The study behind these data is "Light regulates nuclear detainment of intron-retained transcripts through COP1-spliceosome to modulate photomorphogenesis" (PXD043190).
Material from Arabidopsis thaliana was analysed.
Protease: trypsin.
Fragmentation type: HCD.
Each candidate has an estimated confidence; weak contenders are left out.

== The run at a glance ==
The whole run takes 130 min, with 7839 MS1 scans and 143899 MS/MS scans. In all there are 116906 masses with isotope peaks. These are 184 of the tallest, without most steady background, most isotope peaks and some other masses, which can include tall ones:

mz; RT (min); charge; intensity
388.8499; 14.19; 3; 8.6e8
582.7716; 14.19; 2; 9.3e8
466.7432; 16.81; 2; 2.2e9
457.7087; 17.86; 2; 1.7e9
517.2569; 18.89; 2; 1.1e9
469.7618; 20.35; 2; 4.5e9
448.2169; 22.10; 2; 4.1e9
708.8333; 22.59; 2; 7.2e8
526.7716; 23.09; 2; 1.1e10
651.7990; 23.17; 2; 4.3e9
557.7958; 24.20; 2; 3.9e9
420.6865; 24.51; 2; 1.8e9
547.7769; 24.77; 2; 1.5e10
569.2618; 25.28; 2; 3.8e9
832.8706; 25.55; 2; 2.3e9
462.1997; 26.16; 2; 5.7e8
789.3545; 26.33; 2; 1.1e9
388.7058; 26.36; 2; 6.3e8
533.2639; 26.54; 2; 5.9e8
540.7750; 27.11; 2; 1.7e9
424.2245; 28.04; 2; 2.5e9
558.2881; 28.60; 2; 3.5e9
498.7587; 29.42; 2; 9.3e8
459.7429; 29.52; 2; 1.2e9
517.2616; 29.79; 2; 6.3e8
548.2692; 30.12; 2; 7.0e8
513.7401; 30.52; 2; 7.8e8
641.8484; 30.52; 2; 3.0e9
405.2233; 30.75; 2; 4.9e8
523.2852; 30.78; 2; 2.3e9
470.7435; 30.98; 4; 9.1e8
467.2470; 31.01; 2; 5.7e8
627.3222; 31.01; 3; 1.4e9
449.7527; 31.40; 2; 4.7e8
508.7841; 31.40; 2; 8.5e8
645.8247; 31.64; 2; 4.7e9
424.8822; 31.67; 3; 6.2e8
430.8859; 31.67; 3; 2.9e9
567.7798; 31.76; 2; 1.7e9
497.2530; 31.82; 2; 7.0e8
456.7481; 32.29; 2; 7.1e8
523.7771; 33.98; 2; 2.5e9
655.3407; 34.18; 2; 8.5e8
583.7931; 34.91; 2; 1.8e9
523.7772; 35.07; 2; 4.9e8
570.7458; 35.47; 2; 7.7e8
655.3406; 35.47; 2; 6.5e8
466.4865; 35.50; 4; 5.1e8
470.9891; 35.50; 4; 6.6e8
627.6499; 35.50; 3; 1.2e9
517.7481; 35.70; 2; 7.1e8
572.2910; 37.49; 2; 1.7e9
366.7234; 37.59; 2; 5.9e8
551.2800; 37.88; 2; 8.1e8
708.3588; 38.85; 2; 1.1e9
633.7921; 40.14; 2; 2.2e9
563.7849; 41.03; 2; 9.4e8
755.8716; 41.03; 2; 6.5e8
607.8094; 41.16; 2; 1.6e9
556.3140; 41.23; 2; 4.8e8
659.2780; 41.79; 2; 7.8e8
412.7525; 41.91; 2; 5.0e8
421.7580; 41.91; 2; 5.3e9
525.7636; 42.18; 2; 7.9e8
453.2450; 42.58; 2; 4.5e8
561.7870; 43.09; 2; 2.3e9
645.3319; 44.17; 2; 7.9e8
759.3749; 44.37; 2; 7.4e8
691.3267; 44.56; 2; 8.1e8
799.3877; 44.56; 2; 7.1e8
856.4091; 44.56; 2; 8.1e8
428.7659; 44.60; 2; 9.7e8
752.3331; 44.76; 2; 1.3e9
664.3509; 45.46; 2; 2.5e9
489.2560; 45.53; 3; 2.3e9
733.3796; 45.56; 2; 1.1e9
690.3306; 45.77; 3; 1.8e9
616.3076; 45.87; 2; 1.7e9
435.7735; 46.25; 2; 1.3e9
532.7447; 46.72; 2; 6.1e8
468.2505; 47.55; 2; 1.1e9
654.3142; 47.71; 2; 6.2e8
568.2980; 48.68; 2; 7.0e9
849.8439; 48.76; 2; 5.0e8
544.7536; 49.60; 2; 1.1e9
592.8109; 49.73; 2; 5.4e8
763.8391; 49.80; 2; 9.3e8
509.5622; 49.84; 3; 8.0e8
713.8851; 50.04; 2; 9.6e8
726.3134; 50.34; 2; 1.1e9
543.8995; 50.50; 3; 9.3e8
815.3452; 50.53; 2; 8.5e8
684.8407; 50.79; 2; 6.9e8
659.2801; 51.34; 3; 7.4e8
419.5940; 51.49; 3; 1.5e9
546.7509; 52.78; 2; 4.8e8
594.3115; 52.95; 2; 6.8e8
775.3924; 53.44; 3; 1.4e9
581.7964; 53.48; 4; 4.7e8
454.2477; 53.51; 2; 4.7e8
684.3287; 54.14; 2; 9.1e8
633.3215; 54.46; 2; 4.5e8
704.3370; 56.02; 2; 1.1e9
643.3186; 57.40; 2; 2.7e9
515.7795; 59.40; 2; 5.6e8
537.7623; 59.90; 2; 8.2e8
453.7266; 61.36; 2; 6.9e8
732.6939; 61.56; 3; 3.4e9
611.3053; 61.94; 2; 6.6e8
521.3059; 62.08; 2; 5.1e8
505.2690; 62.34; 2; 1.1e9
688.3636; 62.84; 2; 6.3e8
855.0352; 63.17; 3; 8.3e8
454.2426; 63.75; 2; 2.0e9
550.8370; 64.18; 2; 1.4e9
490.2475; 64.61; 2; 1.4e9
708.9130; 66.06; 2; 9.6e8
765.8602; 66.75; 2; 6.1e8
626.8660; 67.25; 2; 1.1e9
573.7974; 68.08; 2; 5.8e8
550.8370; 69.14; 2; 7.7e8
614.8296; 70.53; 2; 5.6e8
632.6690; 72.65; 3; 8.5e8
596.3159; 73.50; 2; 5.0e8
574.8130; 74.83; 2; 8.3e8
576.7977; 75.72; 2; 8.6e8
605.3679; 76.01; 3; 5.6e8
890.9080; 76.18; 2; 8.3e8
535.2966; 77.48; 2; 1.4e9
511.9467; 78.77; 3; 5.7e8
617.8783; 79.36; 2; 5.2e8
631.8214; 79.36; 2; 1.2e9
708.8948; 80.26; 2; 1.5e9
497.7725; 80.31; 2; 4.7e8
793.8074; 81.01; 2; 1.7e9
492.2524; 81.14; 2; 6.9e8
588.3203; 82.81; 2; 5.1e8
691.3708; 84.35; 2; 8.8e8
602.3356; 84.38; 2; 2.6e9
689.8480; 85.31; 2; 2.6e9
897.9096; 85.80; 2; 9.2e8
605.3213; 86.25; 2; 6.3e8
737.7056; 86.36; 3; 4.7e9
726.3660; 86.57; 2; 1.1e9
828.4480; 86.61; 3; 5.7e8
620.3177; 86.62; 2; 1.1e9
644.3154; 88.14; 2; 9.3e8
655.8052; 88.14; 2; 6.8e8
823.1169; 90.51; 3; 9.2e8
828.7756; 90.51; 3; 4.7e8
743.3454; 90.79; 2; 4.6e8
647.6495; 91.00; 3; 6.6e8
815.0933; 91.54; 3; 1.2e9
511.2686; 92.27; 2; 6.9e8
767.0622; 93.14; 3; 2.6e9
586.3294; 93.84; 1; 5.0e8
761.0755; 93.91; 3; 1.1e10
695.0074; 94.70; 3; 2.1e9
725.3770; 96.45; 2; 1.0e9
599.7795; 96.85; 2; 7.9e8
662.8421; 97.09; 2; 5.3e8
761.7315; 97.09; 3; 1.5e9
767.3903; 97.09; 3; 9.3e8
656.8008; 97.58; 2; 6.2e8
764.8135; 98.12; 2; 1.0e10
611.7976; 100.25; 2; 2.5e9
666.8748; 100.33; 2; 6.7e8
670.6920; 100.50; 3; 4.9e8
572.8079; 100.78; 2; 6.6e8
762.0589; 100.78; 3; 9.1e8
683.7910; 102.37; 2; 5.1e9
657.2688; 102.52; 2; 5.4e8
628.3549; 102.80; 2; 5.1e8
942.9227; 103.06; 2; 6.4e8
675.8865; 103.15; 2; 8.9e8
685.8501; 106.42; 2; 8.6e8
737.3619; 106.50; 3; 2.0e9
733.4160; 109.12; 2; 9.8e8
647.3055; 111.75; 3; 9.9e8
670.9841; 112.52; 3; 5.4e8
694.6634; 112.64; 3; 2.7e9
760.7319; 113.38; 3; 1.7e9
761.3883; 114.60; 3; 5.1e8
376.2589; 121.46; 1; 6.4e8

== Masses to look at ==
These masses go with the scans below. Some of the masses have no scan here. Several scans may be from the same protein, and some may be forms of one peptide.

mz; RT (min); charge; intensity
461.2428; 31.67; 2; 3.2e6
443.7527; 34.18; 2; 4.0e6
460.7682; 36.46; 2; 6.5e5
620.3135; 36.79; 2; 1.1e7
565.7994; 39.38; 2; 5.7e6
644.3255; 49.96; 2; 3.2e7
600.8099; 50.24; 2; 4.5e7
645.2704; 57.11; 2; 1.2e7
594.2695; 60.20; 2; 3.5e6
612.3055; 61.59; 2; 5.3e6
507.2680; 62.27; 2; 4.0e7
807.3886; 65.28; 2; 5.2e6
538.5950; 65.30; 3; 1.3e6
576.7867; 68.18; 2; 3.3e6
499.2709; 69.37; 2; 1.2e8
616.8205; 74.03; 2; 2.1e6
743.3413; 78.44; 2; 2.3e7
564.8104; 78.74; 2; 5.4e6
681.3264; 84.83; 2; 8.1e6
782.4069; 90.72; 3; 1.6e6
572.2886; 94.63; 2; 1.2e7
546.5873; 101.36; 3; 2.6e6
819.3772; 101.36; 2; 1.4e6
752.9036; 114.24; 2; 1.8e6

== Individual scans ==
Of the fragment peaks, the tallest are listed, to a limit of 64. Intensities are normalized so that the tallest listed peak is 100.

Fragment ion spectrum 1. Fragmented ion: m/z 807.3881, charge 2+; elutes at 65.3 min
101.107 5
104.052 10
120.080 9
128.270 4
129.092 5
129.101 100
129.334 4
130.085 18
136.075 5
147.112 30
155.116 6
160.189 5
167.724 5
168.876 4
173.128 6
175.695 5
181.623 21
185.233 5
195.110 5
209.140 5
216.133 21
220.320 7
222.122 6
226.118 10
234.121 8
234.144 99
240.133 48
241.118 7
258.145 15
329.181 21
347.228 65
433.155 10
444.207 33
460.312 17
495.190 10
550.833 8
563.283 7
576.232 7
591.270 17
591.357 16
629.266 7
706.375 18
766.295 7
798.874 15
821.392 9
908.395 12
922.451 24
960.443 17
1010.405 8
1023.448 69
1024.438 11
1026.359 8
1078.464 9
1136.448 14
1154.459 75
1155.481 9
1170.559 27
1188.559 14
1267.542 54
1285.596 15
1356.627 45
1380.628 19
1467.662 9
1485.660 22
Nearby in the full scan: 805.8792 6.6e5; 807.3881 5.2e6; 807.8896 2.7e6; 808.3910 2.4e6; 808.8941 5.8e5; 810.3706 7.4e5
Peak assignments:
147.11,y1 +K
234.14,y2 +S
347.23,y3 +L
460.31,y4 +I
591.36,y5 +M
706.38,y6 +D
821.39,y7 +D
922.45,y8 +T
1170.56,y10 +FT
1285.60,y11 +D
1356.63,y12 +A
1485.66,y13 +E
258.15,b2 +KE
329.18,b3 +A
444.21,b4 +D
591.27,b5 +F
908.40,b8 +TTD
1154.46,b10 +DM
1267.54,b11 +I
1380.63,b12 +L
1467.66,b13 +S
129.10,y1-H2O
130.09,y1-NH3
216.13,y2-H2O
240.13,b2-H2O
241.12,b2-NH3
1136.45,b10-H2O
101.11,a1
563.28,a5
798.87,p-NH3²⁺
433.16,internal-TTDD
104.05,immonium M
120.08,immonium F
Peptide matches:
- KEADFTTDDMILSK - 0.99
From: Chloroplast stem-loop binding protein of 41 kDa b, chloroplastic (CSP41B, Q9SA52)

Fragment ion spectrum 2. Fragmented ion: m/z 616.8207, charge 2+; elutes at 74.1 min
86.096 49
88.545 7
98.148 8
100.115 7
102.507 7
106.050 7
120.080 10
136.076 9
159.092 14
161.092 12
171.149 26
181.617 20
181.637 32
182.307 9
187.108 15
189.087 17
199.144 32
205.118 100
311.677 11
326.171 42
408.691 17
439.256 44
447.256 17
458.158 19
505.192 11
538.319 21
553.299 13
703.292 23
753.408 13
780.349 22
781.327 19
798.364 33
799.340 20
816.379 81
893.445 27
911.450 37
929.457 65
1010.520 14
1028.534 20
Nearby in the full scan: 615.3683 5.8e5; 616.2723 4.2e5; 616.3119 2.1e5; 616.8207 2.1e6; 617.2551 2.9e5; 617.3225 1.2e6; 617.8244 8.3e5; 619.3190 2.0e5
Peak assignments:
106.05,y1 +S
205.12,y2 +V
189.09,b2 +TS
703.29,b7
816.38,b8 +L
929.46,b9 +I
1028.53,b10 +V
187.11,y2-H2O
798.36,b8-H2O
799.34,b8-NH3
911.45,b9-H2O
1010.52,b10-H2O
161.09,a2
171.15,internal-VV-CO
199.14,internal-VV
326.17,internal-PDL
439.26,internal-PDLI
86.10,immonium L/I
Peptide matches:
- TSSTNPDLIVVS - 0.99
From: hypothetical protein (AT9943_LOCUS3214, A0A7G2E0W2)

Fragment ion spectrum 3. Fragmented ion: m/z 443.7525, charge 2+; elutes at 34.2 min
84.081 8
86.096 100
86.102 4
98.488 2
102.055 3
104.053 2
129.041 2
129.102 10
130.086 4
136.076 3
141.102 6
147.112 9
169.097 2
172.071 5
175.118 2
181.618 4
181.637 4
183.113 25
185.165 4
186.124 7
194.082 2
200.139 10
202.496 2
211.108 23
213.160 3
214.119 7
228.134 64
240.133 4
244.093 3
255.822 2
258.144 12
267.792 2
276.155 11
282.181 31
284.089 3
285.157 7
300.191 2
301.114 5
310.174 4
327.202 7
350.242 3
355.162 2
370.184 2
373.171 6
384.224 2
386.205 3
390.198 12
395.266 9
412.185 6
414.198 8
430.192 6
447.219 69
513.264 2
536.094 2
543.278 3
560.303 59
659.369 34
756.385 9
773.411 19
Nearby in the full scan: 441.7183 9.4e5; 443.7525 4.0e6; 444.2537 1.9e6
Peak assignments:
147.11,y1 +K
276.16,y2 +E
390.20,y3 +N
447.22,y4 +G
560.30,y5 +L
659.37,y6 +V
773.41,y7 +N
228.13,b2 +LN
327.20,b3 +V
129.10,y1-H2O
130.09,y1-NH3
258.14,y2-H2O
373.17,y3-NH3
430.19,y4-NH3
543.28,y5-NH3
756.39,y7-NH3
211.11,b2-NH3
310.17,b3-NH3
200.14,a2
172.07,internal-GN
185.17,internal-VL-CO
186.12,internal-NV-CO
213.16,internal-VL
214.12,internal-NV
244.09,internal-NE
285.16,internal-LGN
301.11,internal-GNE
384.22,internal-NVLG
414.20,internal-LGNE
84.08,immonium K-NH3
86.10,immonium L/I
102.06,immonium E
Peptide matches:
- LNVLGNEK - 0.99
From: Chloroplast stem-loop binding protein of 41 kDa b, chloroplastic (CSP41B, Q9SA52)

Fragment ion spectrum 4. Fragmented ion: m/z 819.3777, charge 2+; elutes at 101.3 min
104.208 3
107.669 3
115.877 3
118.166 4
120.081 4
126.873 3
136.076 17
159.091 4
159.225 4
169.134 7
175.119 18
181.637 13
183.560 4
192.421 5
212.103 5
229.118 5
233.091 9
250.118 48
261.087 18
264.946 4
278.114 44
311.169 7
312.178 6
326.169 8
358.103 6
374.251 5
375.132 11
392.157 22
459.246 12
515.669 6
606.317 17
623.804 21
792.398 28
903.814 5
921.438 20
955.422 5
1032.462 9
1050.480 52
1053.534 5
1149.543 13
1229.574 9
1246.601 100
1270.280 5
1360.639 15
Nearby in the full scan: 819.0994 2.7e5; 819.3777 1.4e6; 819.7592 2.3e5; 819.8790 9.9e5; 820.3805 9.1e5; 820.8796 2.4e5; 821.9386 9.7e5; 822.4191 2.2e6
Peak assignments:
175.12,y1 +R
312.18,y2 +H
459.25,y3 +F
606.32,y4 +F
792.40,y5 +W
921.44,y6 +E
1050.48,y7 +E
1149.54,y8 +V
1246.60,y9 +P
623.80,y9²⁺
1360.64,y10 +N
278.11,b2 +NY
392.16,b3 +N
1229.57,y9-NH3
261.09,b2-NH3
375.13,b3-NH3
250.12,a2
212.10,internal-NP
229.12,internal-VE
311.17,internal-NPV
326.17,internal-PVE
120.08,immonium F
136.08,immonium Y
159.09,immonium W
Peptide matches:
- NYNPVEEWFFHR - 0.99
From: Chloroplast stem-loop binding protein of 41 kDa b, chloroplastic (CSP41B, Q9SA52)

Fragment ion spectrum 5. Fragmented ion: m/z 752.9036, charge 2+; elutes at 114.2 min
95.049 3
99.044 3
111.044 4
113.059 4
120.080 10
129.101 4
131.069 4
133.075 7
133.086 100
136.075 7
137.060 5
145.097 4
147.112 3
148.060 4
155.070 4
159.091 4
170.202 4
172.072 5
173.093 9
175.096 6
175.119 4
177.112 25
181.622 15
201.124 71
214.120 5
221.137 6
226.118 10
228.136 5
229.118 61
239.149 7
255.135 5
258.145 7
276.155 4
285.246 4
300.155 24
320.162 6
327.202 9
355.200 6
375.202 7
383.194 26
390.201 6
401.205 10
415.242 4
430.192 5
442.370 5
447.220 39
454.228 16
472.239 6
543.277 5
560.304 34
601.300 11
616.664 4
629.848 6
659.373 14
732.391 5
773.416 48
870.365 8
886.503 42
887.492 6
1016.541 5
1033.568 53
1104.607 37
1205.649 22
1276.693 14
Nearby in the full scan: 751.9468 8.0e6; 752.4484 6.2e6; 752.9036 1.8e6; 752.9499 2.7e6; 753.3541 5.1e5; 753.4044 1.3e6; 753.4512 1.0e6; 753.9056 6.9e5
Relative to scan 3, this peptide measures about 618.30 Da heavier. The peaks in common include scan 3's y1, y2, y3, y4, y5, y6 and y7.
Peak assignments:
147.11,y1 +K
276.16,y2 +E
390.20,y3 +N
447.22,y4 +G
560.30,y5 +L
659.37,y6 +V
773.42,y7 +N
886.50,y8 +L
1033.57,y9 +F
1104.61,y10 +A
1205.65,y11 +T
1276.69,y12 +A
229.12,b2 +DL
300.16,b3 +A
401.21,b4 +T
472.24,b5 +A
732.39,b7 +FL
129.10,y1-H2O
258.15,y2-H2O
430.19,y4-NH3
543.28,y5-NH3
1016.54,y9-NH3
629.85,y12-H2O²⁺
383.19,b4-H2O
454.23,b5-H2O
601.30,b6-H2O
201.12,a2
145.10,internal-AT-CO
172.07,internal-GN
173.09,internal-AT
214.12,internal-NV
228.14,internal-LN
320.16,internal-TAF
327.20,internal-LNV
375.20,internal-FLN
120.08,immonium F
Peptide matches:
- DLATAFLNVLGNEK - 0.99
From: Chloroplast stem-loop binding protein of 41 kDa b, chloroplastic (CSP41B, Q9SA52)

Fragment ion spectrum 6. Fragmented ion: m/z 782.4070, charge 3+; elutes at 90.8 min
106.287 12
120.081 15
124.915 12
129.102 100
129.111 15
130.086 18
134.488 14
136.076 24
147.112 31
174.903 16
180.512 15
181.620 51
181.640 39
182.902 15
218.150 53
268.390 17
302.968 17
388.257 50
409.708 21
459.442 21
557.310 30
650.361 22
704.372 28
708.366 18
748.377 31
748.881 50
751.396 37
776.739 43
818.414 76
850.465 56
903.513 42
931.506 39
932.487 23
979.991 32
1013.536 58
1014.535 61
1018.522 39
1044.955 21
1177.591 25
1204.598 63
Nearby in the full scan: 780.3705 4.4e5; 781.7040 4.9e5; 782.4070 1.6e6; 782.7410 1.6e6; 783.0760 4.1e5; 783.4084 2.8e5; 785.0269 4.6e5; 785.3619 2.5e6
Peak assignments:
147.11,y1 +K
218.15,y2 +A
388.26,y4 +GL
650.36,y6 +FD
751.40,y7 +T
850.47,y8 +V
1013.54,y9 +Y
557.31,b5
704.37,b6 +F
818.41,b7 +N
409.71,b7²⁺
931.51,b8 +I
1018.52,b9 +S
1204.60,b11 +GE
748.38,b13²⁺ +KY
129.10,y1-H2O
130.09,y1-NH3
776.74,p-NH3³⁺
120.08,immonium F
136.08,immonium Y
748.88,b13²⁺ M+1
1014.54,y9 M+1
Peptide matches:
- ASREIFNISGEKYVTFDGLAK - 0.99
From: Chloroplast stem-loop binding protein of 41 kDa b, chloroplastic (CSP41B, Q9SA52)

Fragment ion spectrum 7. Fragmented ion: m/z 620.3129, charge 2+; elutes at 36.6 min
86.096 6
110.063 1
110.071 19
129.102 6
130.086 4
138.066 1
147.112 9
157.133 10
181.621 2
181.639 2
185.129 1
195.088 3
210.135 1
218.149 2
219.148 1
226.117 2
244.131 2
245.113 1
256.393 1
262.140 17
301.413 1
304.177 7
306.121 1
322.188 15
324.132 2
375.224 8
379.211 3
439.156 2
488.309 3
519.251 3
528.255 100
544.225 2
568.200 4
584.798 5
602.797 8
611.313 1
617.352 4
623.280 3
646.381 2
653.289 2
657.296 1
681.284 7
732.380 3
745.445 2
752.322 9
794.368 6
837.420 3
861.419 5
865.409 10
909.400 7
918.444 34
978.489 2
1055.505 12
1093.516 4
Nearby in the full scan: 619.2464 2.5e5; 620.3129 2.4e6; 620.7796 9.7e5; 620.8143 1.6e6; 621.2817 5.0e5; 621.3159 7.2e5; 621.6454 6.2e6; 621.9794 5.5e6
Peak assignments:
147.11,y1 +K
262.14,y2 +D
375.22,y3 +L
488.31,y4 +L
617.35,y5 +E
732.38,y6 +D
861.42,y7 +E
918.44,y8 +G
1055.51,y9 +H
528.26,y9²⁺
584.80,y10²⁺ +I
185.13,b2 +AI
322.19,b3 +H
379.21,b4 +G
623.28,b6 +ED
752.32,b7 +E
865.41,b8 +L
978.49,b9 +L
1093.52,b10 +D
129.10,y1-H2O
130.09,y1-NH3
244.13,y2-H2O
245.11,y2-NH3
519.25,y9-H2O²⁺
304.18,b3-H2O
157.13,a2
611.31,p-H2O²⁺
195.09,internal-HG
306.12,internal-HGE-H2O
324.13,internal-HGE
439.16,internal-HGED
86.10,immonium L/I
110.07,immonium H
Peptide matches:
- AIHGEDELLDK - 0.99
From: hypothetical protein (AT9943_LOCUS3214, A0A7G2E0W2)

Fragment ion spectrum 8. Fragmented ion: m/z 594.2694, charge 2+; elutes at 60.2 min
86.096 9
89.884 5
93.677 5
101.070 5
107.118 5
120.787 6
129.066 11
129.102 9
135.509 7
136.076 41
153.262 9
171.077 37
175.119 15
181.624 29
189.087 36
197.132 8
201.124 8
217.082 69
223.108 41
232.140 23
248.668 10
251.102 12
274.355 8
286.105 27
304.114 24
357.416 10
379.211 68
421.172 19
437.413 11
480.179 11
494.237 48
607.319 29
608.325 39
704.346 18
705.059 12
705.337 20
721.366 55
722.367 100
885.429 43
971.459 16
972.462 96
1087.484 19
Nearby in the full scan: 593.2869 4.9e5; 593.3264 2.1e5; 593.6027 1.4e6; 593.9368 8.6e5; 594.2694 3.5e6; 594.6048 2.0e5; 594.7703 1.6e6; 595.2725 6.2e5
Peak assignments:
175.12,y1 +R
232.14,y2 +G
379.21,y3 +F
494.24,y4 +D
607.32,y5 +L
721.37,y6 +N
971.46,y8 +SY
217.08,b2 +TD
304.11,b3 +S
704.35,y6-NH3
286.11,b3-H2O
189.09,a2
223.11,internal-SY-CO
251.10,internal-SY
86.10,immonium L/I
136.08,immonium Y
Peptide matches:
- TDSYNLDFGR - 0.99
From: Chloroplast stem-loop binding protein of 41 kDa b, chloroplastic (CSP41B, Q9SA52)

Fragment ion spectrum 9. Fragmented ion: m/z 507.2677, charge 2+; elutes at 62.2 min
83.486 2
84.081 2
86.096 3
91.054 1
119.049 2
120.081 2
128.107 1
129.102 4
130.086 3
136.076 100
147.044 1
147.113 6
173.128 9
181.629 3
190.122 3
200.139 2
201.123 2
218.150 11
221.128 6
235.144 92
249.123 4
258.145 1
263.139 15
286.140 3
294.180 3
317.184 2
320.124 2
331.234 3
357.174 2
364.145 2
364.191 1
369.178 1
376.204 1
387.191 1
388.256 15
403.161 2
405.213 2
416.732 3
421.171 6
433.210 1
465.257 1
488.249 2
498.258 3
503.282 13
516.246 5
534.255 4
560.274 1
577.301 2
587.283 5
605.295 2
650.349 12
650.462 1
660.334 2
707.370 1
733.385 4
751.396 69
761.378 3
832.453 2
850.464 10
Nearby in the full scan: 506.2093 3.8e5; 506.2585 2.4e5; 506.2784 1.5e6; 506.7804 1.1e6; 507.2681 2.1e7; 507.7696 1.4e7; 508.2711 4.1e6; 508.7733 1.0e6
Relative to scan 6, this peptide measures about 1331.68 Da lighter. The peaks in common include that scan's y1, y2, y4, y6, y7 and y8.
Peak assignments:
147.11,y1 +K
218.15,y2 +A
331.23,y3 +L
388.26,y4 +G
503.28,y5 +D
650.35,y6 +F
751.40,y7 +T
376.20,y7²⁺
850.46,y8 +V
263.14,b2 +YV
364.19,b3 +T
129.10,y1-H2O
130.09,y1-NH3
200.14,y2-H2O
201.12,y2-NH3
733.39,y7-H2O
832.45,y8-H2O
416.73,y8-H2O²⁺
235.14,a2
498.26,p-H2O²⁺
221.13,internal-TF-CO
249.12,internal-TF
286.14,internal-DGL
320.12,internal-FDG
357.17,internal-DGLA
421.17,internal-TFDG
433.21,internal-FDGL
84.08,immonium K-NH3
86.10,immonium L/I
120.08,immonium F
136.08,immonium Y
Peptide matches:
- YVTFDGLAK - 0.99
From: Chloroplast stem-loop binding protein of 41 kDa b, chloroplastic (CSP41B, Q9SA52)

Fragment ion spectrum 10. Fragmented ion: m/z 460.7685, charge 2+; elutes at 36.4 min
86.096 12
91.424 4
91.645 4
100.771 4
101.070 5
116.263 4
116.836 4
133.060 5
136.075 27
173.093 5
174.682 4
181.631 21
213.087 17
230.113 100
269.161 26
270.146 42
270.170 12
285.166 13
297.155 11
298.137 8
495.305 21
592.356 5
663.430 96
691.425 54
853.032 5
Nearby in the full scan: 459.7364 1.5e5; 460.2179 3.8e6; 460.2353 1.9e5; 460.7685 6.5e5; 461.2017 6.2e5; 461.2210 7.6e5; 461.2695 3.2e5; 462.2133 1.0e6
Peak assignments:
133.06,y1 +N
230.11,y2 +P
285.17,b3 +AGR
495.31,b5 +PI
592.36,b6 +P
691.43,b7 +V
213.09,y2-NH3
101.07,a2
663.43,a7
86.10,immonium L/I
Peptide matches:
- AGRPIPVPN - 0.99
From: Chloroplast stem-loop binding protein of 41 kDa b, chloroplastic (CSP41B, Q9SA52)

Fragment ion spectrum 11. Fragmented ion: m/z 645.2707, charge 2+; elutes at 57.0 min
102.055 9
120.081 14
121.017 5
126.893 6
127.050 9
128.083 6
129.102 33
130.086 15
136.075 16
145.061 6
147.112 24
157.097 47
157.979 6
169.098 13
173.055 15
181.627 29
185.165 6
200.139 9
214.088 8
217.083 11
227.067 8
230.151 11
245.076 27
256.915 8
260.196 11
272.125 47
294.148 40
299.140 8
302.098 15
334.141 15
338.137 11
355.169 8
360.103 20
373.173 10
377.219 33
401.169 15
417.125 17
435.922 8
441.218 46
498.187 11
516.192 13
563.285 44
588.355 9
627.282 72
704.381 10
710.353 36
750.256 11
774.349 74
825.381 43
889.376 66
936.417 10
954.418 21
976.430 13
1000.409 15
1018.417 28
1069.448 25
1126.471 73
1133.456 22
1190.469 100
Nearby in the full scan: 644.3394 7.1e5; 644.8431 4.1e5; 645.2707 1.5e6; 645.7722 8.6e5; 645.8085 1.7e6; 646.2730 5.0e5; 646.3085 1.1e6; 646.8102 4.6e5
Peak assignments:
147.11,y1 +K
294.15,y2 +M(ox)
441.22,y3 +F
627.28,y5 +GE
774.35,y6 +F
889.38,y7 +D
1018.42,y8 +E
1133.46,y9 +D
1190.47,y10 +G
157.10,b2 +VG
272.13,b3 +D
401.17,b4 +E
516.19,b5 +D
130.09,y1-NH3
230.15,y2-CH4SO
377.22,y3-CH4SO
563.29,y5-CH4SO
710.35,y6-CH4SO
825.38,y7-CH4SO
954.42,y8-CH4SO
1000.41,y8-H2O
1069.45,y9-CH4SO
1126.47,y10-CH4SO
498.19,b5-H2O
129.10,a2
373.17,a4
145.06,internal-GD-CO
173.06,internal-GD
217.08,internal-DE-CO
227.07,internal-DE-H2O
245.08,internal-DE
302.10,internal-GDE
334.14,internal-FGE
360.10,internal-DED
417.13,internal-GDED
102.06,immonium E
120.08,immonium F
Peptide matches:
- VGDEDFGEFM(ox)K - 0.99
From: hypothetical protein (AT9943_LOCUS3214, A0A7G2E0W2)

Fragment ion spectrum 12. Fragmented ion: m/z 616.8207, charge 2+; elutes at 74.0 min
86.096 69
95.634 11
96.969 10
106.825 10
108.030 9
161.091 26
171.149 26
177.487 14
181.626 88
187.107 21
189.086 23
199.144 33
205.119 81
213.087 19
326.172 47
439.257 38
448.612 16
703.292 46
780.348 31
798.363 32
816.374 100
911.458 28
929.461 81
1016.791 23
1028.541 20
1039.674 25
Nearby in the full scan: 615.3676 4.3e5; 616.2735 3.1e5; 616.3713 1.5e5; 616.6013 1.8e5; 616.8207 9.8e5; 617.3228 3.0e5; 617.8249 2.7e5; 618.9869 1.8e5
Same precursor as scan 2 and at about the same time. Recurring here: scan 2's b2, b7, b8, b9, b10 and y2.
Peak assignments:
205.12,y2 +VS
189.09,b2 +TS
703.29,b7
816.37,b8 +L
929.46,b9 +I
1028.54,b10 +V
187.11,y2-H2O
798.36,b8-H2O
911.46,b9-H2O
161.09,a2
171.15,internal-VV-CO
199.14,internal-VV
213.09,internal-PD
326.17,internal-PDL
439.26,internal-PDLI
86.10,immonium L/I
Peptide matches:
- TSSTNPDLIVVS - 0.90
From: hypothetical protein (AT9943_LOCUS3214, A0A7G2E0W2)

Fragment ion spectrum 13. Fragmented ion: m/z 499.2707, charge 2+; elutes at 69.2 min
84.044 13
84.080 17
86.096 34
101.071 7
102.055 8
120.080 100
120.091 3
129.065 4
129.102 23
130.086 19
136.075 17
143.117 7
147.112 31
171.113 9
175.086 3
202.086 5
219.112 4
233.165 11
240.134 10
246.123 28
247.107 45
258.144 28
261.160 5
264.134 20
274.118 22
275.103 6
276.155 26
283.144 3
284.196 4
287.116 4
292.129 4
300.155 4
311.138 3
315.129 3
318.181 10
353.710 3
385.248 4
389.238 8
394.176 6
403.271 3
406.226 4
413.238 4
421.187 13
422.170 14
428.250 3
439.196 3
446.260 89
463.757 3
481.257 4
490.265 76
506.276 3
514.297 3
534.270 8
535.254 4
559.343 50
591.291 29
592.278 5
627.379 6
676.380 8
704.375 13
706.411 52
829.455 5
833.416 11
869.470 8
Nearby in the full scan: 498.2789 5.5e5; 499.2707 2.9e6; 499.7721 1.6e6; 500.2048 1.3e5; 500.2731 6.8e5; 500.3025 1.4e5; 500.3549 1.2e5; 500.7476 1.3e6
Peak assignments:
147.11,y1 +K
276.16,y2 +E
389.24,y3 +L
446.26,y4 +G
559.34,y5 +L
706.41,y6 +F
353.71,y6²⁺
869.47,y7 +Y
292.13,b2 +QY
439.20,b3 +F
129.10,y1-H2O
130.09,y1-NH3
258.14,y2-H2O
428.25,y4-H2O
274.12,b2-H2O
275.10,b2-NH3
421.19,b3-H2O
422.17,b3-NH3
534.27,b4-H2O
535.25,b4-NH3
591.29,b5-H2O
592.28,b5-NH3
704.38,b6-H2O
833.42,b7-H2O
101.07,a1
264.13,a2
490.27,p-H2O²⁺
143.12,internal-LG-CO
171.11,internal-LG
233.17,internal-FL-CO
261.16,internal-FL
283.14,internal-YF-CO
284.20,internal-LGL
300.16,internal-GLE
311.14,internal-YF
318.18,internal-FLG
413.24,internal-LGLE
84.04,immonium E-H2O
84.08,immonium K-NH3
86.10,immonium L/I
102.06,immonium E
120.08,immonium F
136.08,immonium Y
Peptide matches:
- QYFLGLEK - 0.99
From: Photosystem I chlorophyll a/b-binding protein 3-1, chloroplastic (LHCA3, Q9SY97)

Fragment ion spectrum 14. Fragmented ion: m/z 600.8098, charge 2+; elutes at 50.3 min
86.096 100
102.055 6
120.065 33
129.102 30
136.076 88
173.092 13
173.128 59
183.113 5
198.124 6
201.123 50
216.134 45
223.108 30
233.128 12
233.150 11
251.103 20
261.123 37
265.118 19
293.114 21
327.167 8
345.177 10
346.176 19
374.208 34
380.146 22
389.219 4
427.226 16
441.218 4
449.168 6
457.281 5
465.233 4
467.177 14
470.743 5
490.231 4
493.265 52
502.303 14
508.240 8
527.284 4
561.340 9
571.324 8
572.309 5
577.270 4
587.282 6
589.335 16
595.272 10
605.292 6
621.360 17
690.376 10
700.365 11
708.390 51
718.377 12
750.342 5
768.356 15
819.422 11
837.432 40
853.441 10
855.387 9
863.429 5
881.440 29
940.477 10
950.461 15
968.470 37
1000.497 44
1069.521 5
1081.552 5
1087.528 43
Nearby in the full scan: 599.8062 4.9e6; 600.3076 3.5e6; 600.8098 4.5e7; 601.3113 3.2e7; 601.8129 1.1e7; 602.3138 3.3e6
Peak assignments:
120.07,y1 +T
233.15,y2 +I
493.27,y4 +PY
621.36,y5 +K
708.39,y6 +S
837.43,y7 +E
1000.50,y8 +Y
1087.53,y9 +S
201.12,b2 +IS
968.47,b8
1081.55,b9 +I
102.06,y1-H2O
690.38,y6-H2O
819.42,y7-H2O
1069.52,y9-H2O
183.11,b2-H2O
346.18,b3-H2O
950.46,b8-H2O
173.13,a2
940.48,a8
198.12,internal-SK-H2O
216.13,internal-SK
223.11,internal-SY-CO
233.13,internal-PY-CO
251.10,internal-SY
261.12,internal-PY
265.12,internal-YE-CO
293.11,internal-YE
327.17,internal-ESK-H2O
345.18,internal-ESK
374.21,internal-PYI
380.15,internal-SYE
389.22,internal-KPY
467.18,internal-SYES
502.30,internal-KPYI
508.24,internal-YESK
86.10,immonium L/I
136.08,immonium Y
Peptide matches:
- ISYESKPYIT - 0.99
From: hypothetical protein (AT9943_LOCUS3214, A0A7G2E0W2)

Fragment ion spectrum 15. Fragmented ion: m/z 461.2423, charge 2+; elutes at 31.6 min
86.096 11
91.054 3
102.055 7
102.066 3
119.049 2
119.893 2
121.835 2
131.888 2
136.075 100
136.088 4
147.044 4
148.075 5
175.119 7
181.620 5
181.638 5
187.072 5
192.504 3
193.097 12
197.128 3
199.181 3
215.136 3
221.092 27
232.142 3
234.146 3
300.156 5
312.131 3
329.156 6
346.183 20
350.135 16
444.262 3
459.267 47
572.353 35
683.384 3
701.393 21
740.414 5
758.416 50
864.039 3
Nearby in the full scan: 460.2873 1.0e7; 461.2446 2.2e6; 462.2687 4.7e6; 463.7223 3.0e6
Peak assignments:
175.12,y1 +R
232.14,y2 +G
346.18,y3 +N
459.27,y4 +I
572.35,y5 +I
701.39,y6 +E
758.42,y7 +G
221.09,b2 +YG
350.14,b3 +E
329.16,y3-NH3
683.38,y6-H2O
193.10,a2
187.07,internal-GE
300.16,internal-GEI
86.10,immonium L/I
102.06,immonium E
136.08,immonium Y
Peptide matches:
- YGEIINGR - 0.99
From: Photosystem I chlorophyll a/b-binding protein 3-1, chloroplastic (LHCA3, Q9SY97)

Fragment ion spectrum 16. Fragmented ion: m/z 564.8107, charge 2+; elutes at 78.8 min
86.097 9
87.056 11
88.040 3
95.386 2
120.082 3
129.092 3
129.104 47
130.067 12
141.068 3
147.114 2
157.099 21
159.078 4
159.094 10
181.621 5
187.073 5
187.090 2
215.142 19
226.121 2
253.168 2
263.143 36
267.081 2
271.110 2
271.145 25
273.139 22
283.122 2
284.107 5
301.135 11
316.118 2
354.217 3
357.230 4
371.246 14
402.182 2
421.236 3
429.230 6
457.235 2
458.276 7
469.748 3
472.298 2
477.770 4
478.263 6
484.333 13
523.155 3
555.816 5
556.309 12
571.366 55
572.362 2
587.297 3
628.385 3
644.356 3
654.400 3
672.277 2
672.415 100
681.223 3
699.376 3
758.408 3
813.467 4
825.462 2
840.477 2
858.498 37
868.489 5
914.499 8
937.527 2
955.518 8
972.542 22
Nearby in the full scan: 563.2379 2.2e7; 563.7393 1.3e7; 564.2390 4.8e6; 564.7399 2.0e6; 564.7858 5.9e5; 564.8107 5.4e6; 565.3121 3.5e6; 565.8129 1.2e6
Peak assignments:
215.14,y2 +PV
371.25,y3 +R
484.33,y4 +I
571.37,y5 +S
672.42,y6 +T
858.50,y7 +W
972.54,y8 +N
157.10,b2 +GV
271.15,b3 +N
914.50,b8
354.22,y3-NH3
654.40,y6-H2O
421.24,y7-NH3²⁺
955.52,y8-NH3
477.77,y8-H2O²⁺
478.26,y8-NH3²⁺
129.10,a2
555.82,p-H2O²⁺
556.31,p-NH3²⁺
273.14,internal-NW-CO
301.14,internal-NW
357.23,internal-SIR
402.18,internal-NWT
86.10,immonium L/I
87.06,immonium N
159.09,immonium W
Peptide matches:
- GVNWTSIRPV - 0.99
From: Chloroplast stem-loop binding protein of 41 kDa b, chloroplastic (CSP41B, Q9SA52)

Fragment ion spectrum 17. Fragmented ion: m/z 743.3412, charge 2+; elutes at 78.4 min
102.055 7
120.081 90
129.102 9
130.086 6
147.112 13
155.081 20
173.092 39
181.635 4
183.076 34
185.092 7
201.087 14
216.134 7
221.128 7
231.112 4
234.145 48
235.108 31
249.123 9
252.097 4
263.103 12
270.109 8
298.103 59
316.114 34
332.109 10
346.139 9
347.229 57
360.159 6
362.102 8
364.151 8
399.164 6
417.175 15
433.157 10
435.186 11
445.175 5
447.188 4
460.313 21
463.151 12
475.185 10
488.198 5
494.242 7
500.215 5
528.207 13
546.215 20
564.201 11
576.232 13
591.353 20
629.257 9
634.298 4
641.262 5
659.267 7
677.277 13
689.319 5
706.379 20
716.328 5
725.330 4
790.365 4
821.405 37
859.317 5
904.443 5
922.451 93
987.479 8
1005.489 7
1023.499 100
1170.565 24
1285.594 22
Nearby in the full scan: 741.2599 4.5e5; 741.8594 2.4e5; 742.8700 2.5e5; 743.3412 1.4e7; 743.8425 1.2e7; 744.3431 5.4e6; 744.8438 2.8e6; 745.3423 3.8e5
Compared with scan 1, this peptide measures about 128.09 Da lighter. Shared peaks include that scan's y3, y4, y5, y6, y7, y8, y10 and y11. Shifted by that mass: scan 1's b3 to 201.09 (b2 here), b4 to 316.11 (b3 here).
Peak assignments:
147.11,y1 +K
234.15,y2 +S
347.23,y3 +L
460.31,y4 +I
591.35,y5 +M
706.38,y6 +D
821.41,y7 +D
922.45,y8 +T
1023.50,y9 +T
1170.57,y10 +F
1285.59,y11 +D
201.09,b2 +EA
316.11,b3 +D
129.10,y1-H2O
130.09,y1-NH3
216.13,y2-H2O
904.44,y8-H2O
1005.49,y9-H2O
634.30,y11-H2O²⁺
183.08,b2-H2O
298.10,b3-H2O
445.18,b4-H2O
546.22,b5-H2O
102.06,a1
173.09,a2
221.13,internal-FT-CO
231.11,internal-FT-H2O
235.11,internal-DF-CO
249.12,internal-FT
263.10,internal-DF
332.11,internal-TDD
346.14,internal-DFT-H2O
360.16,internal-DMI
362.10,internal-DDM
364.15,internal-DFT
433.16,internal-TTDD
435.19,internal-ADFT
463.15,internal-TDDM
475.19,internal-DDMI
120.08,immonium F
Peptide matches:
- EADFTTDDMILSK - 0.99
From: Chloroplast stem-loop binding protein of 41 kDa b, chloroplastic (CSP41B, Q9SA52)

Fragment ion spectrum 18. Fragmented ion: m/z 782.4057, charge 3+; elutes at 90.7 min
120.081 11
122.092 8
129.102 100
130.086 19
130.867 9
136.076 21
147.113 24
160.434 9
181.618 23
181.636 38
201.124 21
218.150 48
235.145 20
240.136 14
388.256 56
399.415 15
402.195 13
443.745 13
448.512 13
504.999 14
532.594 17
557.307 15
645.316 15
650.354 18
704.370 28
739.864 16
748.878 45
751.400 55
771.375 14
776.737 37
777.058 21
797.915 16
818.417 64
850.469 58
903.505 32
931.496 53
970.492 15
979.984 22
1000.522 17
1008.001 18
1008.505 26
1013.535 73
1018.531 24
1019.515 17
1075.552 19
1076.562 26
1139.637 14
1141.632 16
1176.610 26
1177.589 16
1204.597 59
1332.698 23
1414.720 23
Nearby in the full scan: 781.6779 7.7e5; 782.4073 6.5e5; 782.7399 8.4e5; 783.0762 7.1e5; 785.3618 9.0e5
The same precursor as scan 6 and at about the same time. Shared peaks include scan 6's b11, y1, y2, y4, y6, y7, y8 and y9.
Peak assignments:
147.11,y1 +K
218.15,y2 +A
388.26,y4 +GL
650.35,y6 +FD
751.40,y7 +T
850.47,y8 +V
1013.54,y9 +Y
1141.63,y10 +K
1414.72,y13 +SGE
557.31,b5
704.37,b6 +F
818.42,b7 +N
931.50,b8 +I
1018.53,b9 +S
1075.55,b10 +G
1204.60,b11 +E
1332.70,b12 +K
797.92,b14²⁺ +YV
1008.00,b18²⁺
129.10,y1-H2O
130.09,y1-NH3
201.12,y2-NH3
1000.52,b9-H2O
739.86,b13-NH3²⁺
970.49,b17-H2O²⁺
903.51,a8
776.74,p-NH3³⁺
120.08,immonium F
136.08,immonium Y
1008.51,b18²⁺ M+1
1076.56,b10 M+1
Peptide matches:
- ASREIFNISGEKYVTFDGLAK - 0.99
From: Chloroplast stem-loop binding protein of 41 kDa b, chloroplastic (CSP41B, Q9SA52)

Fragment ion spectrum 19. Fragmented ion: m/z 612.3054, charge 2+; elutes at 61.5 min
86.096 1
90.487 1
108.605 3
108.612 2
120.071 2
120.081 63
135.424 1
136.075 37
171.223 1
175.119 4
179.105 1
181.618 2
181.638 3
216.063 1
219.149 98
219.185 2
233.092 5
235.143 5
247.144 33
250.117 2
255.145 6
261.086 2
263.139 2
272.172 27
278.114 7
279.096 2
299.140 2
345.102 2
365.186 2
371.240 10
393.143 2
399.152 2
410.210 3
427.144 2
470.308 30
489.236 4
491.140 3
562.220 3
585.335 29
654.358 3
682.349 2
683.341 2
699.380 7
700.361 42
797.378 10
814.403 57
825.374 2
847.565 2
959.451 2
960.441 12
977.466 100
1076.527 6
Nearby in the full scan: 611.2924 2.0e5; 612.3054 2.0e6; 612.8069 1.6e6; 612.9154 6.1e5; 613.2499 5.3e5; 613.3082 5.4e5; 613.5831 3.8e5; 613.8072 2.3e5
Peak assignments:
175.12,y1 +R
272.17,y2 +P
371.24,y3 +V
470.31,y4 +V
585.34,y5 +D
700.36,y6 +N(deam)
814.40,y7 +N
977.47,y8 +Y
489.24,y8²⁺
1076.53,y9 +V
247.14,b2 +FV
410.21,b3 +Y
255.15,y2-NH3
682.35,y6-H2O
683.34,y6-NH3
797.38,y7-NH3
959.45,y8-H2O
960.44,y8-NH3
219.15,a2
235.14,internal-VY-CO
250.12,internal-YN-CO
263.14,internal-VY
278.11,internal-YN
345.10,internal-NN(deam)D
393.14,internal-YNN(deam)
120.08,immonium F
136.08,immonium Y
Peptide matches:
- FVYNN(deam)DVVPR - 0.85
- FVYN(deam)NDVVPR - 0.10
From: hypothetical protein (AT9943_LOCUS3214, A0A7G2E0W2)

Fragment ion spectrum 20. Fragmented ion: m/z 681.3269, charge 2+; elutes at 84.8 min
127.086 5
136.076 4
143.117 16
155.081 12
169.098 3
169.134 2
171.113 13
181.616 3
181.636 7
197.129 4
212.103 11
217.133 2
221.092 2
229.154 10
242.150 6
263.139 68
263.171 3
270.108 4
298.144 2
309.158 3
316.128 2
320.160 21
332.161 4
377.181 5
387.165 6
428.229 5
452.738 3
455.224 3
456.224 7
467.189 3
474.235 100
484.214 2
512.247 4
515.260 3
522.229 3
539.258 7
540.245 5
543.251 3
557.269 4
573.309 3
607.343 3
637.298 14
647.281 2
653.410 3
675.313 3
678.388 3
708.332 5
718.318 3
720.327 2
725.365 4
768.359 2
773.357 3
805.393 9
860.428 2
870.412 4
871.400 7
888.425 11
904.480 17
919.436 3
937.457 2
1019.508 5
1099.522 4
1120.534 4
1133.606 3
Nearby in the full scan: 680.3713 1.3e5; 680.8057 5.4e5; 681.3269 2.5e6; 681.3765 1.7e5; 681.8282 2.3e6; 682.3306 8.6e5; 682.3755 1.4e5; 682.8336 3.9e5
Peak assignments:
263.14,y2 +PF
320.16,y3 +G
377.18,y4 +G
474.24,y5 +P
637.30,y6 +Y
708.33,y7 +A
805.39,y8 +P
919.44,y9 +N
171.11,b2 +GL
242.15,b3 +A
557.27,b7
725.37,b9 +PA
888.43,b10 +Y
1099.52,b13 +PGG
539.26,b7-H2O
540.25,b7-NH3
870.41,b10-H2O
871.40,b10-NH3
143.12,a2
860.43,a10
127.09,internal-PG-CO
155.08,internal-PG
169.10,internal-PA
212.10,internal-NP
309.16,internal-PGGP
316.13,internal-GSGN
332.16,internal-PAY
136.08,immonium Y
Peptide matches:
- GLAGSGNPAYPGGPF - 0.99
From: Photosystem I chlorophyll a/b-binding protein 3-1, chloroplastic (LHCA3, Q9SY97)

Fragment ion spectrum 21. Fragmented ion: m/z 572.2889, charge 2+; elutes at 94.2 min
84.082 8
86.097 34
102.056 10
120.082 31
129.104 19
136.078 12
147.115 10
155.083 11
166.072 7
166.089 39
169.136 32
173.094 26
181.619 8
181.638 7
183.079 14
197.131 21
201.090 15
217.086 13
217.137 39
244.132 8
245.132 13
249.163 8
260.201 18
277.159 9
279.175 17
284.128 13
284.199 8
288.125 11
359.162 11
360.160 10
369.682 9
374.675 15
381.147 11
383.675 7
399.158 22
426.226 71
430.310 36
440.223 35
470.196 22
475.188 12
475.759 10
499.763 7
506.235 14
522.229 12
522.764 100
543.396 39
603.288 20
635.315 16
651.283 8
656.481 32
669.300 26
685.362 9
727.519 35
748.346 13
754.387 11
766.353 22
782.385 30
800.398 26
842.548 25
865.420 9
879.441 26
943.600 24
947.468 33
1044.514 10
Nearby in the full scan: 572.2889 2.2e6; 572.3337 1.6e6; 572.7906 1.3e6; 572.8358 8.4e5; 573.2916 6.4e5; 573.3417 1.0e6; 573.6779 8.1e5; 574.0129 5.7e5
Peak assignments:
166.09,y1 +F
279.18,y2 +L
685.36,y5 +DKY
800.40,y6 +D
947.47,y7 +F
1044.51,y8 +P
522.76,y8²⁺
197.13,b2 +VP
865.42,b7
277.16,y4-NH3²⁺
782.39,y6-H2O
169.14,a2
359.16,internal-DDK
360.16,internal-PFD
475.19,internal-PFDD
506.24,internal-FDDK
522.23,internal-DDKY
603.29,internal-PFDDK
766.35,internal-PFDDKY
84.08,immonium K-NH3
86.10,immonium L/I
120.08,immonium F
136.08,immonium Y
Peptide matches:
- VPFDDKYLF - 0.99
From: hypothetical protein (AT9943_LOCUS3214, A0A7G2E0W2)

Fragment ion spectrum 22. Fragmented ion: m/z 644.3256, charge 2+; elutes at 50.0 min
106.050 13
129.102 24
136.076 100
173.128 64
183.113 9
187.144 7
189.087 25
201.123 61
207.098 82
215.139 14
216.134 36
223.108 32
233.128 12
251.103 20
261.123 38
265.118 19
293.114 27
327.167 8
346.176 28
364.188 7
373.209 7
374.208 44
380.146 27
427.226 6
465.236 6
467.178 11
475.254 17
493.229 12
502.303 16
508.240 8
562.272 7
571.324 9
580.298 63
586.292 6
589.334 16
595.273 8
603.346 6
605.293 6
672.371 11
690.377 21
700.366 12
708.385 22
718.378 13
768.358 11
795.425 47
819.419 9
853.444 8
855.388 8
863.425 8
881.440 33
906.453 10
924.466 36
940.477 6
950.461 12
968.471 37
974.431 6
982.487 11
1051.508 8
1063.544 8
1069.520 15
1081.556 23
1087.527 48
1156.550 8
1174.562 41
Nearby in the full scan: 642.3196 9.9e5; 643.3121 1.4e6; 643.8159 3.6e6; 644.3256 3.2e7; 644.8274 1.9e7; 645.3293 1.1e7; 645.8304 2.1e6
Compared with scan 14, the neutral mass is about 87.03 Da heavier. Recurring here: scan 14's b2, b8 and b9. Shifted by that mass: that scan's y1 to 207.10 (y2 here), y4 to 580.30 (y5 here), y6 to 795.43 (y7 here), y7 to 924.47 (y8 here), y8 to 1087.53 (y9 here).
Peak assignments:
106.05,y1 +S
207.10,y2 +T
580.30,y5 +PYI
795.43,y7 +SK
924.47,y8 +E
1087.53,y9 +Y
1174.56,y10 +S
201.12,b2 +IS
364.19,b3 +Y
493.23,b4 +E
968.47,b8
1081.56,b9 +I
189.09,y2-H2O
465.24,y4-H2O
690.38,y6-H2O
906.45,y8-H2O
1069.52,y9-H2O
1156.55,y10-H2O
183.11,b2-H2O
346.18,b3-H2O
950.46,b8-H2O
1063.54,b9-H2O
173.13,a2
940.48,a8
187.14,internal-IT-CO
215.14,internal-IT
216.13,internal-SK
223.11,internal-SY-CO
233.13,internal-PY-CO
251.10,internal-SY
261.12,internal-PY
265.12,internal-YE-CO
293.11,internal-YE
374.21,internal-PYI
380.15,internal-SYE
467.18,internal-SYES
475.25,internal-PYIT
502.30,internal-KPYI
508.24,internal-YESK
136.08,immonium Y
Peptide matches:
- ISYESKPYITS - 0.99
From: hypothetical protein (AT9943_LOCUS3214, A0A7G2E0W2)

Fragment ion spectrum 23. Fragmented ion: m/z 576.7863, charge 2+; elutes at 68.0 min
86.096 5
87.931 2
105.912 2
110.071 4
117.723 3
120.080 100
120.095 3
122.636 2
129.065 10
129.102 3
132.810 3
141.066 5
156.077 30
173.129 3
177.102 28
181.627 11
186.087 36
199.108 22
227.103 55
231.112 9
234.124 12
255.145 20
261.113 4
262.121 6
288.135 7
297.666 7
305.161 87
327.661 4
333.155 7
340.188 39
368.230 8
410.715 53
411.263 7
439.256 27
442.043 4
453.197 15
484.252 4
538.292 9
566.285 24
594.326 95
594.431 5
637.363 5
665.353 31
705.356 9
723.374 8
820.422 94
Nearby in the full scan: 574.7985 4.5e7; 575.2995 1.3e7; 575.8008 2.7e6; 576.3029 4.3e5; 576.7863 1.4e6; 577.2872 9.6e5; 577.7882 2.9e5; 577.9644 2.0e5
Peak assignments:
156.08,y1 +H
255.15,y2 +V
368.23,y3 +I
594.33,y5 +PE
297.67,y5²⁺
723.37,y6 +E
820.42,y7 +P
410.72,y7²⁺
484.25,y8²⁺ +F
129.07,b2 +AG
186.09,b3 +G
333.16,b4 +F
705.36,y6-H2O
305.16,a4
199.11,internal-PE-CO
227.10,internal-PE
262.12,internal-GGF
340.19,internal-PEI
439.26,internal-PEIV
453.20,internal-PEPE
566.29,internal-PEPEI
665.35,internal-PEPEIV
86.10,immonium L/I
110.07,immonium H
120.08,immonium F
Peptide matches:
- AGGFPEPEIVH - 0.99
From: Chloroplast stem-loop binding protein of 41 kDa b, chloroplastic (CSP41B, Q9SA52)

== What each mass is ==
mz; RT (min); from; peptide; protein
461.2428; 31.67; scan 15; YGEIINGR; LHCA3
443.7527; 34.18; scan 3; LNVLGNEK; CSP41B
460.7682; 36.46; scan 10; AGRPIPVPN; CSP41B
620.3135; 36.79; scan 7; AIHGEDELLDK; hypothetical protein (A0A7G2E0W2)
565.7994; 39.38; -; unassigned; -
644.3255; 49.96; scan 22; ISYESKPYITS; hypothetical protein (A0A7G2E0W2)
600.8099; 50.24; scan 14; ISYESKPYIT; hypothetical protein (A0A7G2E0W2)
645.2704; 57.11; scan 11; VGDEDFGEFM(ox)K; hypothetical protein (A0A7G2E0W2)
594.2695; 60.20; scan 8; TDSYNLDFGR; CSP41B
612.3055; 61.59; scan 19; FVYNN(deam)DVVPR (site uncertain); hypothetical protein (A0A7G2E0W2)
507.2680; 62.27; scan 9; YVTFDGLAK; CSP41B
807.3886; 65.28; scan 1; KEADFTTDDMILSK; CSP41B
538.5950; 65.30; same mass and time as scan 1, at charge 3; KEADFTTDDMILSK; CSP41B
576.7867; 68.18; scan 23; AGGFPEPEIVH; CSP41B
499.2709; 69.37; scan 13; QYFLGLEK; LHCA3
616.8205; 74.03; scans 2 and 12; TSSTNPDLIVVS; hypothetical protein (A0A7G2E0W2)
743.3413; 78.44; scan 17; EADFTTDDMILSK; CSP41B
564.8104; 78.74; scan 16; GVNWTSIRPV; CSP41B
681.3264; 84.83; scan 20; GLAGSGNPAYPGGPF; LHCA3
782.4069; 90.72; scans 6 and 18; ASREIFNISGEKYVTFDGLAK; CSP41B
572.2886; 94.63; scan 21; VPFDDKYLF; hypothetical protein (A0A7G2E0W2)
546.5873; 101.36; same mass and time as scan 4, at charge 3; NYNPVEEWFFHR; CSP41B
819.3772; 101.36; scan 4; NYNPVEEWFFHR; CSP41B
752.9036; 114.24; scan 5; DLATAFLNVLGNEK; CSP41B

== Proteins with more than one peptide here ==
- Scans 1, 3, 4, 5, 6, 8, 9, 10, 16, 17, 18 and 23: 11 peptides of Chloroplast stem-loop binding protein of 41 kDa b, chloroplastic (CSP41B, Q9SA52). These scans cover residues 201-210, 217-228, 231-239, 252-286, 291-301, 346-355 and 360-373 of its 378 residues.
- Scans 2, 7, 11, 12, 14, 19, 21 and 22: 7 peptides of hypothetical protein (AT9943_LOCUS3214, A0A7G2E0W2). These scans cover residues 154-164, 234-245, 341-351, 363-373 and 386-404 of its 516 residues.
- Scans 13, 15 and 20: 3 peptides of Photosystem I chlorophyll a/b-binding protein 3-1, chloroplastic (LHCA3, Q9SY97). These scans cover residues 98-105 and 183-205 of its 273 residues.